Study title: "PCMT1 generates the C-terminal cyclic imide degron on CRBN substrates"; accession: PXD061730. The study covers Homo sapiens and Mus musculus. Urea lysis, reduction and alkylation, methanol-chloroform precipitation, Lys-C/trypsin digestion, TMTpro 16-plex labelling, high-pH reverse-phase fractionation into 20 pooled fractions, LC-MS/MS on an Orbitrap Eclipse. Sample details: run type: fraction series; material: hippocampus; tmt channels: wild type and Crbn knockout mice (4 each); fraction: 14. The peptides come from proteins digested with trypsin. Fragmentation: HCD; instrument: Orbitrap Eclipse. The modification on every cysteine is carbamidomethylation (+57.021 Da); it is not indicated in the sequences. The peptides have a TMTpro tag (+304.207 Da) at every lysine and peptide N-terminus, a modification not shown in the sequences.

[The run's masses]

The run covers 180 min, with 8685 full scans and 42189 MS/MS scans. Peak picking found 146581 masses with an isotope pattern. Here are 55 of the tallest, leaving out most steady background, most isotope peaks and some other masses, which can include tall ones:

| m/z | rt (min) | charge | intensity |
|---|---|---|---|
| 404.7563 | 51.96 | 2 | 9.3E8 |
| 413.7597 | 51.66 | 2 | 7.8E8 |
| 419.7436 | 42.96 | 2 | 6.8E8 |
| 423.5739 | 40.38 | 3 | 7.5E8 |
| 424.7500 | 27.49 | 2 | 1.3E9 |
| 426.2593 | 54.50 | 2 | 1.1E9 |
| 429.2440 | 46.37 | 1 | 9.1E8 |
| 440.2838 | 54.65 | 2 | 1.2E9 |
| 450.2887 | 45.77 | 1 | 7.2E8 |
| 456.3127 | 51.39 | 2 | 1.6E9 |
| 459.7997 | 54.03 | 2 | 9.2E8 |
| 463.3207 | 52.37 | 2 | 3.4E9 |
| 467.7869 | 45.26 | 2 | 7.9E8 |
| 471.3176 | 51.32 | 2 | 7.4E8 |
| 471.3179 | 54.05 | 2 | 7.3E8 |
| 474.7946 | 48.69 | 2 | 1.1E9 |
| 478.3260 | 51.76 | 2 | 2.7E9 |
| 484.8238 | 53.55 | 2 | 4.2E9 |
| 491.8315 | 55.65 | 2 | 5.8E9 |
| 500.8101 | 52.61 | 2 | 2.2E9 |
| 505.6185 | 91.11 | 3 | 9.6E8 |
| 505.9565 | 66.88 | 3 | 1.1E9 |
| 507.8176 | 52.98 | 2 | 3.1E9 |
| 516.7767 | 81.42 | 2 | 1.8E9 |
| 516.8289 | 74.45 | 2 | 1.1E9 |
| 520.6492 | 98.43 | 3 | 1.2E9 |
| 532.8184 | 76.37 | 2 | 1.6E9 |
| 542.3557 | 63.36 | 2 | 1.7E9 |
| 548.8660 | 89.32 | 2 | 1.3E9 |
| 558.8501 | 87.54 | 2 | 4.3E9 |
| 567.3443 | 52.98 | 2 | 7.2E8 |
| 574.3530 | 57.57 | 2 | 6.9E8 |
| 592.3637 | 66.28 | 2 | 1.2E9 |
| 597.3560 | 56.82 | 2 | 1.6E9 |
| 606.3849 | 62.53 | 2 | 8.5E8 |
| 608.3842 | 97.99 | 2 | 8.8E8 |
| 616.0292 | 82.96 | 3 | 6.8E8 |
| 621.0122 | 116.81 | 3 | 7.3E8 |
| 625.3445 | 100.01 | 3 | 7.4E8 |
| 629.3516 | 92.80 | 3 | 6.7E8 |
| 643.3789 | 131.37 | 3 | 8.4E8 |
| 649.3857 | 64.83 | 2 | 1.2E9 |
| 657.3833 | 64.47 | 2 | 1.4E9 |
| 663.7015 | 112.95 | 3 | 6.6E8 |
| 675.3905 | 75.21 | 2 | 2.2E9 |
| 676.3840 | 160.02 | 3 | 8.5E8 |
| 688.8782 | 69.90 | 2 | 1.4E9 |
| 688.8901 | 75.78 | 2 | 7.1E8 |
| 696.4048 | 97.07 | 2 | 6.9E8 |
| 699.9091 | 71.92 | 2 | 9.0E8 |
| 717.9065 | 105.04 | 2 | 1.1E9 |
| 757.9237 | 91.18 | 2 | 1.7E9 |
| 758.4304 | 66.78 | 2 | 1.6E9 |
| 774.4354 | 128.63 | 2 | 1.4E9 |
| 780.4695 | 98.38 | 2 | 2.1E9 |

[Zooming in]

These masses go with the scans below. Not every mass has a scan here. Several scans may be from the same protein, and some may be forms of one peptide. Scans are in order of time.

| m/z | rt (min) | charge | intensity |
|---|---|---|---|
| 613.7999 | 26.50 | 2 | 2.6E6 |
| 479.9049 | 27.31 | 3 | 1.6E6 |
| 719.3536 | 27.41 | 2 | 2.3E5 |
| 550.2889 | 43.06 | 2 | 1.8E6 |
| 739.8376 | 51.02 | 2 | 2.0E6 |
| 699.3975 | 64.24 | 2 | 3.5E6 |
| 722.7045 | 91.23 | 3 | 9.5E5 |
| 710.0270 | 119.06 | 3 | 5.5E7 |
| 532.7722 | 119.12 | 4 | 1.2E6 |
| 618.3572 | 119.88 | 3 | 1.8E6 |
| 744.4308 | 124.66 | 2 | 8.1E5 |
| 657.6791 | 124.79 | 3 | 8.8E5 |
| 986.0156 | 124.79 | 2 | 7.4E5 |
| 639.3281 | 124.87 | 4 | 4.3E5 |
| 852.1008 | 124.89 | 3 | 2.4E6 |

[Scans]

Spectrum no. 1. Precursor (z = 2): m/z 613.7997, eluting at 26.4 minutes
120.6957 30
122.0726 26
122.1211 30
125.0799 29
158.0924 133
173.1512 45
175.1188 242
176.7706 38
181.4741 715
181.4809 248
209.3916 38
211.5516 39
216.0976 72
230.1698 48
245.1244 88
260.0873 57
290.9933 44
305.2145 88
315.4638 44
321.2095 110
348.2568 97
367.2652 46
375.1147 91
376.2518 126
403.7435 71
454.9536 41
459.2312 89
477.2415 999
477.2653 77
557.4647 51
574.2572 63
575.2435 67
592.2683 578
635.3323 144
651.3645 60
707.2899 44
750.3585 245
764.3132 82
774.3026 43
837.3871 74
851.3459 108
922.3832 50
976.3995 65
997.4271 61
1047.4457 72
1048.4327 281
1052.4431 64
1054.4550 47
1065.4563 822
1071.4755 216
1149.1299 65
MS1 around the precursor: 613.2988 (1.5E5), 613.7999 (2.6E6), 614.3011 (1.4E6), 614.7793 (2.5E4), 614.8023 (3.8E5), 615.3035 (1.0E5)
Ions assigned: 175.12 [y1 +R]; 477.24 [y4 +SQS]; 592.27 [y5 +D]; 707.29 [y6 +D]; 764.31 [y7 +G]; 851.35 [y8 +S]; 376.25 [b1 +A]; 635.33 [b4 +SGD]; 750.36 [b5 +D]; 837.39 [b6 +S]; 158.09 [y1-17]; 245.12 [y2-17]; 459.23 [y4-18]; 574.26 [y5-18]; 575.24 [y5-17]; 348.26 [a1]; 216.10 [internal SQ]; 260.09 [internal SGD]; 375.11 [internal SGDD]; 305.21 [whole tag]
Putative peptide: ASGDDSQSR (confidence 99%)

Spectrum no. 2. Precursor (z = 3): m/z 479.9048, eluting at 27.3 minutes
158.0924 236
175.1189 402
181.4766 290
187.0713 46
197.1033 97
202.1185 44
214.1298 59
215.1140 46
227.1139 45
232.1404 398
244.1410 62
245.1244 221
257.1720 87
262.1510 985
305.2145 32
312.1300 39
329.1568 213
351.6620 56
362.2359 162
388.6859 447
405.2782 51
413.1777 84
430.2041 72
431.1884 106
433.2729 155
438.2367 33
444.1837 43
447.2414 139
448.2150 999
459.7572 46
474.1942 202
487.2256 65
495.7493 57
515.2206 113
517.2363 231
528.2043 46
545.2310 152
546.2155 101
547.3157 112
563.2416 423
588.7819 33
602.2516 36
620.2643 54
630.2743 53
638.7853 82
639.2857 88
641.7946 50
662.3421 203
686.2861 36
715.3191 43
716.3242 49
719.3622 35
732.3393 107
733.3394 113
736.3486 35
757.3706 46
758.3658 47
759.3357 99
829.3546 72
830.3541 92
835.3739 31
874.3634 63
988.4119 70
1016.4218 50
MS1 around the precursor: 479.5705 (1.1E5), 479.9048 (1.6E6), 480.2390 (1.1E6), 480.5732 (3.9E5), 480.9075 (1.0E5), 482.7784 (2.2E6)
Ions assigned: 175.12 [y1 +R]; 262.15 [y2 +S]; 448.22 [y4 +GE]; 563.24 [y5 +N[+0.9840]]; 388.69 [y7^2 +GR]; 362.24 [b1 +G]; 433.27 [b2 +A]; 547.32 [b3 +N]; 662.34 [b4 +D]; 719.36 [b5 +G]; 438.24 [b6^2 +R]; 495.75 [b7^2 +N[+0.9840]]; 588.78 [b9^2 +GE]; 158.09 [y1-17]; 244.14 [y2-18]; 245.12 [y2-17]; 430.20 [y4-18]; 431.19 [y4-17]; 545.23 [y5-18]; 546.22 [y5-17]; 351.66 [y6-17^2]; 759.34 [y7-17]; 874.36 [y8-17]; 988.41 [y9-17]; 405.28 [a2]; 187.07 [internal GE]; 214.13 [internal GR]; 329.16 [internal DGR]; 444.18 [internal DGRN[+0.9840]]; 305.21 [whole tag]
Putative peptide: GANDGRN[+0.9840]GESR (confidence 99%)

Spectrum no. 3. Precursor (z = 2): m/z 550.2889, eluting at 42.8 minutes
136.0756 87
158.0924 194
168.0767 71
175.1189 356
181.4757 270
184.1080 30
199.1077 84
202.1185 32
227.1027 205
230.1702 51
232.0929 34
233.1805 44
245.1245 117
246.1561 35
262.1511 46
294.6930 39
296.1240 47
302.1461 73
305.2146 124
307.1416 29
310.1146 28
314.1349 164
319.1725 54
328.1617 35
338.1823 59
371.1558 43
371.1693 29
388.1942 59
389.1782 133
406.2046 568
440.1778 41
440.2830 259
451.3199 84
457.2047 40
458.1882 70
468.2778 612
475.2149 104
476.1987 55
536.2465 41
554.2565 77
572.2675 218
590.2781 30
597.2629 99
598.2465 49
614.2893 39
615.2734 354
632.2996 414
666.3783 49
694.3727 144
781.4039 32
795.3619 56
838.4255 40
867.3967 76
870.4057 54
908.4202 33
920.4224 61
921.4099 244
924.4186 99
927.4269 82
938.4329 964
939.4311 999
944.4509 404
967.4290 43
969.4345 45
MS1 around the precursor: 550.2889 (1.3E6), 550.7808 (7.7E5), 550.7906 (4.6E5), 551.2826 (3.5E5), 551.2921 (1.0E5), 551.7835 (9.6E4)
Ions assigned: 175.12 [y1 +R]; 262.15 [y2 +S]; 319.17 [y3 +G]; 406.20 [y4 +S]; 632.30 [y6 +PE]; 468.28 [b1 +Y]; 694.37 [b3 +PE]; 781.40 [b4 +S]; 838.43 [b5 +G]; 158.09 [y1-17]; 245.12 [y2-17]; 302.15 [y3-17]; 388.19 [y4-18]; 389.18 [y4-17]; 614.29 [y6-18]; 615.27 [y6-17]; 440.28 [a1]; 666.38 [a3]; 232.09 [internal SGS]; 296.12 [internal PES-18]; 314.13 [internal PES]; 371.16 [internal PESG]; 458.19 [internal PESGS]; 136.08 [Imm-Y]; 305.21 [whole tag]
Putative peptide: YPESGSR (confidence 99%)

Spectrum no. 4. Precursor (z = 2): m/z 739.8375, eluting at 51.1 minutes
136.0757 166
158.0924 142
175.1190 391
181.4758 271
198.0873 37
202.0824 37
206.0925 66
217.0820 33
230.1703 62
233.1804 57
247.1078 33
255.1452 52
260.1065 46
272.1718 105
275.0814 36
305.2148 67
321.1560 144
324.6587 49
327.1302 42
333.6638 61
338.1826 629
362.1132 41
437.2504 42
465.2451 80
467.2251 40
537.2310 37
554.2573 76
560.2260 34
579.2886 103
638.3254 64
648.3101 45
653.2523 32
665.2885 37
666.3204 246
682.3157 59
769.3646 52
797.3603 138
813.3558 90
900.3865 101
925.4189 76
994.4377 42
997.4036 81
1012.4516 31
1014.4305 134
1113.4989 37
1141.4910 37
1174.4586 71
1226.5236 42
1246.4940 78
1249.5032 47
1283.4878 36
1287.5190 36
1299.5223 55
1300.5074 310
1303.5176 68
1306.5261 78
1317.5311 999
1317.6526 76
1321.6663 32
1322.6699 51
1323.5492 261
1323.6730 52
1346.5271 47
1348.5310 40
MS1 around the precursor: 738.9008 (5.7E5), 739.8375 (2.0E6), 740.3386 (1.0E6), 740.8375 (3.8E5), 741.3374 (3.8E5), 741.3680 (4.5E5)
Ions assigned: 175.12 [y1 +R]; 338.18 [y2 +Y]; 467.23 [y3 +E]; 554.26 [y4 +S]; 682.32 [y5 +Q]; 813.36 [y6 +M]; 900.39 [y7 +S]; 1014.43 [y8 +N]; 465.25 [b1 +C]; 579.29 [b2 +N]; 666.32 [b3 +S]; 797.36 [b4 +M]; 925.42 [b5 +Q]; 1012.45 [b6 +S]; 1141.49 [b7 +E]; 158.09 [y1-17]; 321.16 [y2-17]; 537.23 [y4-17]; 665.29 [y5-17]; 997.40 [y8-17]; 648.31 [b3-18]; 994.44 [b6-18]; 1287.52 [b8-17]; 437.25 [a1]; 638.33 [a3]; 769.36 [a4]; 1113.50 [a7]; 202.08 [internal NS]; 217.08 [internal SE]; 260.11 [internal MQ]; 136.08 [Imm-Y]; 305.21 [whole tag]
Putative peptide: CNSMQSEYR (confidence 99%)

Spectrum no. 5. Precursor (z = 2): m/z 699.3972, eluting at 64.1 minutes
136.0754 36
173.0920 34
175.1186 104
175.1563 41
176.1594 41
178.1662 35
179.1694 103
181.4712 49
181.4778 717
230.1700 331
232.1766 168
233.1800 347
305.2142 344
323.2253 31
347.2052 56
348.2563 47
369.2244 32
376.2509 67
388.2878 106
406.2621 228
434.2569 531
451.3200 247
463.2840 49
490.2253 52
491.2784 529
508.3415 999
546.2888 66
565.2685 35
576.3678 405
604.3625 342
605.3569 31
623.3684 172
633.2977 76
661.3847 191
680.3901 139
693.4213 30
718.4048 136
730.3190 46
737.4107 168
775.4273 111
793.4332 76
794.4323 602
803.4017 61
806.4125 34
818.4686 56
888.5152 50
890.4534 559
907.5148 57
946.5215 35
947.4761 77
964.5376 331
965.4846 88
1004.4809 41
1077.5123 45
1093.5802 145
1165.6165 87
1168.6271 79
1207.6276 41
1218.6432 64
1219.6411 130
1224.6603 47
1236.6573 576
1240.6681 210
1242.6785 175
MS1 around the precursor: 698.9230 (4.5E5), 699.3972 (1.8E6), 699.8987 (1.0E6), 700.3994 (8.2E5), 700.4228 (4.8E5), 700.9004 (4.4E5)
Ions assigned: 451.32 [y1 +K]; 508.34 [y2 +G]; 623.37 [y3 +N[+0.9840]]; 680.39 [y4 +G]; 737.41 [y5 +G]; 794.43 [y6 +G]; 907.51 [y7 +I]; 964.54 [y8 +G]; 434.26 [b1 +E]; 491.28 [b2 +G]; 604.36 [b3 +I]; 661.38 [b4 +G]; 718.40 [b5 +G]; 775.43 [b6 +G]; 890.45 [b7 +N[+0.9840]]; 947.48 [b8 +G]; 605.36 [y3-18]; 406.26 [a1]; 463.28 [a2]; 576.37 [a3]; 305.21 [whole tag]
Putative peptide: EGIGGGN[+0.9840]GK (confidence 99%)

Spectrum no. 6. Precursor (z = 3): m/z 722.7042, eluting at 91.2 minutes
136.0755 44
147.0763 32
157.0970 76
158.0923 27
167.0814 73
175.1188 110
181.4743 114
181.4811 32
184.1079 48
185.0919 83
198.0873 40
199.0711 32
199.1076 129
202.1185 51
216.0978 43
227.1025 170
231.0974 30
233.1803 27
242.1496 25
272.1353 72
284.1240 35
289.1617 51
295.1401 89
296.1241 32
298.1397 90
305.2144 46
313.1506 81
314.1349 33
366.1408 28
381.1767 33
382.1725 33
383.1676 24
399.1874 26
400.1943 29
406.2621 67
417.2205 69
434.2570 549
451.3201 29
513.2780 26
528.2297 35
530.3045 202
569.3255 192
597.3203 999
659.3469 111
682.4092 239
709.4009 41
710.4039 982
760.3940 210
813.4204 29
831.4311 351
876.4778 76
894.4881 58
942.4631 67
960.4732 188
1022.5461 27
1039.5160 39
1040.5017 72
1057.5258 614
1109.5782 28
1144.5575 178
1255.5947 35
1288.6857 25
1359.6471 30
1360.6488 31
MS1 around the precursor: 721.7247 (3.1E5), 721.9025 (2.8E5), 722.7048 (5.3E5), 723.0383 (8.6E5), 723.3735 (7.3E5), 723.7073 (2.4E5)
Ions assigned: 175.12 [y1 +R]; 289.16 [y2 +N]; 417.22 [y3 +Q]; 530.30 [y4 +L]; 659.35 [y5 +E]; 760.39 [y6 +T]; 831.43 [y7 +A]; 960.47 [y8 +E]; 1057.53 [y9 +P]; 1144.56 [y10 +S]; 1359.65 [y12 +SQ]; 434.26 [b1 +E]; 597.32 [b2 +Y]; 710.40 [b3 +L]; 894.49 [b5 +PS]; 1022.55 [b6 +Q]; 1109.58 [b7 +S]; 158.09 [y1-17]; 272.14 [y2-17]; 400.19 [y3-17]; 513.28 [y4-17]; 813.42 [y7-18]; 942.46 [y8-18]; 1039.52 [y9-18]; 1040.50 [y9-17]; 1255.59 [y11-17]; 876.48 [b5-18]; 406.26 [a1]; 569.33 [a2]; 682.41 [a3]; 157.10 [internal PS-28]; 167.08 [internal PS-18]; 185.09 [internal PS]; 198.09 [internal SQ-18]; 199.11 [internal PE-28]; 216.10 [internal SQ]; 227.10 [internal PE]; 231.10 [internal TE]; 242.15 [internal LQ]; 295.14 [internal PSQ-18]; 296.12 [internal SPE-18]; 298.14 [internal PEA]; 313.15 [internal PSQ]; 314.13 [internal SPE]; 399.19 [internal PEAT]; 528.23 [internal PEATE]; 136.08 [Imm-Y]; 305.21 [whole tag]; 1360.65 [y12 M+1]
Putative peptide: EYLPSQSPEATELQNR (confidence 99%)

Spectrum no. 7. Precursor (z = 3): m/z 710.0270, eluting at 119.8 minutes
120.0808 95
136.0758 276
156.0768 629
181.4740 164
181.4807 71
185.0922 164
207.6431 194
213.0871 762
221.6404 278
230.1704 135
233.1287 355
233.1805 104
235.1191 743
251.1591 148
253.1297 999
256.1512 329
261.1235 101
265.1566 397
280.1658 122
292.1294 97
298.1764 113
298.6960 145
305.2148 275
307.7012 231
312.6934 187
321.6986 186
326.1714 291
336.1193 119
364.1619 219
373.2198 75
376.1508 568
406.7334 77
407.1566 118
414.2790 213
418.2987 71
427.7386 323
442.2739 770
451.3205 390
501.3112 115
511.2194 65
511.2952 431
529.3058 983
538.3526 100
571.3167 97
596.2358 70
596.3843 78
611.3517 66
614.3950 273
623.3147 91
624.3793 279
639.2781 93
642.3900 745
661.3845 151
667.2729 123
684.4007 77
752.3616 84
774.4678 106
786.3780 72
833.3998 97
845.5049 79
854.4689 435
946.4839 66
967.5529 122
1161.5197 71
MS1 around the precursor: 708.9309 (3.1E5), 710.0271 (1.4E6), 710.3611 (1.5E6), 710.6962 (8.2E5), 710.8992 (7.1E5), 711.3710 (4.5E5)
Ions assigned: 156.08 [y1 +H]; 253.13 [y2 +P]; 623.31 [y6]; 786.38 [y7 +Y]; 1161.52 [y10 +PYD]; 442.27 [b1 +H]; 221.64 [b1^2]; 529.31 [b2 +S]; 265.16 [b2^2]; 642.39 [b3 +L]; 321.70 [b3^2]; 854.47 [b5 +PD]; 427.74 [b5^2]; 967.55 [b6 +L]; 235.12 [y2-18]; 364.16 [y3-18]; 511.30 [b2-18]; 256.15 [b2-18^2]; 624.38 [b3-18]; 312.69 [b3-18^2]; 414.28 [a1]; 501.31 [a2]; 614.40 [a3]; 185.09 [internal PD-28]; 213.09 [internal PD]; 233.13 [internal PY-28]; 261.12 [internal PY]; 280.17 [internal SLP-18]; 292.13 [internal YGA]; 298.18 [internal SLP]; 326.17 [internal LPD]; 336.12 [internal DYG]; 376.15 [internal PYD]; 407.16 [internal DYGA]; 596.24 [internal PYDYG]; 667.27 [internal PYDYGA]; 136.08 [Imm-Y]; 305.21 [whole tag]
Putative peptide: HSLPDLPYDYGALEPH (confidence 99%)

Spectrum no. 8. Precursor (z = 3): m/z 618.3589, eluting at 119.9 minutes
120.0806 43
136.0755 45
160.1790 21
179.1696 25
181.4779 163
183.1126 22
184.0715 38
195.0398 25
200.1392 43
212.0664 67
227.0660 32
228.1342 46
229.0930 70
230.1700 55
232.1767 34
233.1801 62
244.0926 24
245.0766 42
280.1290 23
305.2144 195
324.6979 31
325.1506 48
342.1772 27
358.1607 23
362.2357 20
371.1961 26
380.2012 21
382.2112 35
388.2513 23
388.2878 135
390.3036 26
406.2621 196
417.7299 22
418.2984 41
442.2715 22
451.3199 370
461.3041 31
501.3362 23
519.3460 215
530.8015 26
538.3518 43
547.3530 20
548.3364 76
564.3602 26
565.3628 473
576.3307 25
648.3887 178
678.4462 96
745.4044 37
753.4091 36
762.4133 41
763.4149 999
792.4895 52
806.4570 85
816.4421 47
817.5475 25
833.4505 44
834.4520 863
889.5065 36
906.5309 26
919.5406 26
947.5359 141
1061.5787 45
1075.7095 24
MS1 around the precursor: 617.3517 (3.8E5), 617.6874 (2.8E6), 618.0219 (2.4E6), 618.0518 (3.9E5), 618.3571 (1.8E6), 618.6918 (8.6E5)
Ions assigned: 451.32 [y1 +K]; 565.36 [y2 +N]; 678.45 [y3 +L]; 792.49 [y4 +N]; 906.53 [y5 +N]; 406.26 [b1 +T]; 519.35 [b2 +L]; 648.39 [b3 +E]; 763.41 [b4 +D]; 834.45 [b5 +A]; 947.54 [b6 +I]; 1061.58 [b7 +N]; 547.35 [y2-18]; 548.34 [y2-17]; 889.51 [y5-17]; 501.34 [b2-18]; 745.40 [b4-18]; 816.44 [b5-18]; 806.46 [a5]; 919.54 [a6]; 200.14 [internal IN-28]; 227.07 [internal ED-18]; 228.13 [internal IN]; 229.09 [internal NN]; 245.08 [internal ED]; 342.18 [internal INN]; 358.16 [internal LED]; 305.21 [whole tag]
Putative peptide: TLEDAINNLNK (confidence 99%)

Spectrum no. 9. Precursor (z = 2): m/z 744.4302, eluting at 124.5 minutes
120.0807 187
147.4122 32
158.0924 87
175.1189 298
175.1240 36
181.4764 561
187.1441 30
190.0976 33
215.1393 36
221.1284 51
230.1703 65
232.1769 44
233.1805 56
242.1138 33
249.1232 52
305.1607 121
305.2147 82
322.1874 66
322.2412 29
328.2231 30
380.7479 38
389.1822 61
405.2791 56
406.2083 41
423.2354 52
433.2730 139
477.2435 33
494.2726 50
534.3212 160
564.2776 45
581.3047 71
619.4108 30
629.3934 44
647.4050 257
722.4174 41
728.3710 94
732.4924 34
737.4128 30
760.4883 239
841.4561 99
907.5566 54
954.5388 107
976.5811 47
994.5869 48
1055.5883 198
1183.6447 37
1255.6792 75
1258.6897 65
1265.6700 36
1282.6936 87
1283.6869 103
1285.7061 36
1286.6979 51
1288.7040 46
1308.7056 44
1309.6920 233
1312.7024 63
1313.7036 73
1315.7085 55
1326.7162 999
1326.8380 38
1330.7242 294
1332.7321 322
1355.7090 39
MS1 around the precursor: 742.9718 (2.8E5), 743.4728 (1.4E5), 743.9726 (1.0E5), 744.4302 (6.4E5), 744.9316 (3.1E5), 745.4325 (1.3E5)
Ions assigned: 175.12 [y1 +R]; 322.19 [y2 +F]; 423.24 [y3 +T]; 494.27 [y4 +A]; 581.30 [y5 +S]; 728.37 [y6 +F]; 841.46 [y7 +L]; 954.54 [y8 +L]; 1055.59 [y9 +T]; 433.27 [b1 +Q]; 534.32 [b2 +T]; 647.41 [b3 +L]; 760.49 [b4 +L]; 907.56 [b5 +F]; 994.59 [b6 +S]; 158.09 [y1-17]; 305.16 [y2-17]; 406.21 [y3-17]; 477.24 [y4-17]; 564.28 [y5-17]; 629.39 [b3-18]; 976.58 [b6-18]; 405.28 [a1]; 619.41 [a3]; 732.49 [a4]; 328.22 [internal TLL]; 120.08 [Imm-F]; 305.21 [whole tag]
Putative peptide: QTLLFSATFR (confidence 99%)

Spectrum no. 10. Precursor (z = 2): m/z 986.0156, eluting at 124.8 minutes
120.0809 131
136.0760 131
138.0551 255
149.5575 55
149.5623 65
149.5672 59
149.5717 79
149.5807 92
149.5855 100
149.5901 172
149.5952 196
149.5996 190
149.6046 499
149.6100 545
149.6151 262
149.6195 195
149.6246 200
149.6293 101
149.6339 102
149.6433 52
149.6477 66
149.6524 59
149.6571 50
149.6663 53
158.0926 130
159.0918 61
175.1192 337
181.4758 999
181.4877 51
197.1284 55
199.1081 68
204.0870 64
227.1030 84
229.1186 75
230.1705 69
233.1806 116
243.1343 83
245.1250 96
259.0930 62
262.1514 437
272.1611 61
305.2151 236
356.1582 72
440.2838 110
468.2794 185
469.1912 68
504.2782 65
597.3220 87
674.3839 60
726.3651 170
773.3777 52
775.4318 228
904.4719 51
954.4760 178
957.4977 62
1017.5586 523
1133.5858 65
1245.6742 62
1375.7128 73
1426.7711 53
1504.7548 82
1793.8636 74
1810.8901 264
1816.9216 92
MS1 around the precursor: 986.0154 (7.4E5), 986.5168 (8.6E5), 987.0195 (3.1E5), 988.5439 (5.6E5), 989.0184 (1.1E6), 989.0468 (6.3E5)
Ions assigned: 175.12 [y1 +R]; 262.15 [y2 +S]; 504.28 [y4 +LE]; 674.38 [y6 +GI]; 775.43 [y7 +T]; 904.47 [y8 +E]; 1017.56 [y9 +L]; 1245.67 [y11 +ID]; 468.28 [b1 +Y]; 597.32 [b2 +E]; 726.37 [b3 +E]; 954.48 [b5 +ID]; 158.09 [y1-17]; 245.13 [y2-17]; 440.28 [a1]; 272.16 [internal TGI]; 136.08 [Imm-Y]; 305.22 [whole tag]
Putative peptide: YEEIDLETGILESR (confidence 99%)

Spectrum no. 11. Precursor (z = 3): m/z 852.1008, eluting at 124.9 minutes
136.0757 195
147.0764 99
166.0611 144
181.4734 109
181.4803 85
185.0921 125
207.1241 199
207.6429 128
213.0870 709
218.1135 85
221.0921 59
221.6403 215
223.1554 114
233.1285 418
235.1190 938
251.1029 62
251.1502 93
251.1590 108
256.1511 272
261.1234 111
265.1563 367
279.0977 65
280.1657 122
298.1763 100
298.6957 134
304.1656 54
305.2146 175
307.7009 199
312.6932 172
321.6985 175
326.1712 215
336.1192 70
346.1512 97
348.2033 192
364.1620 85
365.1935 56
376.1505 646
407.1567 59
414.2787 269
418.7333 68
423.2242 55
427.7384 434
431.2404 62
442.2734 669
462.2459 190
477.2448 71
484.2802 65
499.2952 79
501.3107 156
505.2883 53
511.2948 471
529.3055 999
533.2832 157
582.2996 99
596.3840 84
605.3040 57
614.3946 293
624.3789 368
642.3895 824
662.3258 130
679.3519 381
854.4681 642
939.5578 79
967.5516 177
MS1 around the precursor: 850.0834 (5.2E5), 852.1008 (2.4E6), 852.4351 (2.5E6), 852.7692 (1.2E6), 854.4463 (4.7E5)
Relative to scan 7, this peptide measures about 426.22 Da heavier. Recurring here: that scan's b1^2, b2, b2^2, b3, b3^2, b5, b5^2 and b6. Moved by the same mass: scan 7's y1 to 582.30 (y5 here), y2 to 679.35 (y6 here).
Ions assigned: 147.08 [y1 +Q]; 218.11 [y2 +A]; 582.30 [y5 +HIN]; 679.35 [y6 +P]; 442.27 [b1 +H]; 221.64 [b1^2]; 529.31 [b2 +S]; 265.16 [b2^2]; 642.39 [b3 +L]; 321.70 [b3^2]; 854.47 [b5 +PD]; 427.74 [b5^2]; 967.55 [b6 +L]; 484.28 [b6^2]; 662.33 [y6-17]; 511.29 [b2-18]; 256.15 [b2-18^2]; 624.38 [b3-18]; 312.69 [b3-18^2]; 418.73 [b5-18^2]; 414.28 [a1]; 501.31 [a2]; 614.39 [a3]; 939.56 [a6]; 185.09 [internal PD-28]; 207.12 [internal PH-28]; 213.09 [internal PD]; 221.09 [internal YG]; 223.16 [internal HI-28]; 233.13 [internal PY-28]; 235.12 [internal PH]; 251.10 [internal YD-28]; 251.15 [internal HI]; 261.12 [internal PY]; 279.10 [internal YD]; 280.17 [internal SLP-18]; 298.18 [internal SLP]; 326.17 [internal LPD]; 336.12 [internal DYG]; 346.15 [internal EPH-18]; 348.20 [internal PHI]; 364.16 [internal EPH]; 365.19 [internal HIN]; 376.15 [internal PYD]; 407.16 [internal DYGA]; 423.22 [internal PDLP]; 462.25 [internal PHIN]; 477.24 [internal LEPH]; 533.28 [internal PHINA]; 136.08 [Imm-Y]; 305.21 [whole tag]
Putative peptide: HSLPDLPYDYGALEPHINAQ (confidence 90%)

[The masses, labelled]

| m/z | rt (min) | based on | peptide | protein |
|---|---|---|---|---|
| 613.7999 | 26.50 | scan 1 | ASGDDSQSR | Gtf3c1 |
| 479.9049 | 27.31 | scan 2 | GANDGRN[+0.9840]GESR | Ddx42 |
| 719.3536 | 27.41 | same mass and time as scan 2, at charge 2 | GANDGRN[+0.9840]GESR | Ddx42 |
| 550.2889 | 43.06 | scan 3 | YPESGSR | Ddx42 |
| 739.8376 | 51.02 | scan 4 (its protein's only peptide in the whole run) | CNSMQSEYR | Stx4 (rests on one peptide) |
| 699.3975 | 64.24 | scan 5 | EGIGGGN[+0.9840]GK | Ddx42 |
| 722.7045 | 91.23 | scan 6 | EYLPSQSPEATELQNR | Syne2 |
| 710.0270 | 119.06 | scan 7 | HSLPDLPYDYGALEPH | Sod2 |
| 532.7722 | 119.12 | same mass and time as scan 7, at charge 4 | HSLPDLPYDYGALEPH | Sod2 |
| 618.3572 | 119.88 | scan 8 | TLEDAINNLNK | Syne2 |
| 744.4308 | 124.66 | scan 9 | QTLLFSATFR | Ddx42 |
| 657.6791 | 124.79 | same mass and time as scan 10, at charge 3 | YEEIDLETGILESR | Gtf3c1 |
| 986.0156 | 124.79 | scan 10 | YEEIDLETGILESR | Gtf3c1 |
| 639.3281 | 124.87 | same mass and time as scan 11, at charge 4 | HSLPDLPYDYGALEPHINAQ | Sod2 |
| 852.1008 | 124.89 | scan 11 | HSLPDLPYDYGALEPHINAQ | Sod2 |

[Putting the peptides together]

- Scans 1 and 10: 2 peptides of General transcription factor 3C polypeptide 1 (Gtf3c1, Q8K284). These scans cover residues 75-88 and 1825-1833 of its 2101 residues.
- Scans 2, 3, 5 and 9: 4 peptides of ATP-dependent RNA helicase DDX42 (Ddx42, Q810A7). These scans cover residues 433-442, 799-807, 841-847 and 871-881 of its 929 residues.
- Scans 6 and 8: 2 peptides of Nesprin-2 (Syne2, Q6ZWQ0). These scans cover residues 2691-2701 and 6604-6619 of its 6874 residues.
- Scans 7 and 11: 2 peptides of Superoxide dismutase [Mn], mitochondrial (Sod2, P09671). These scans cover residues 26-45 of its 222 residues.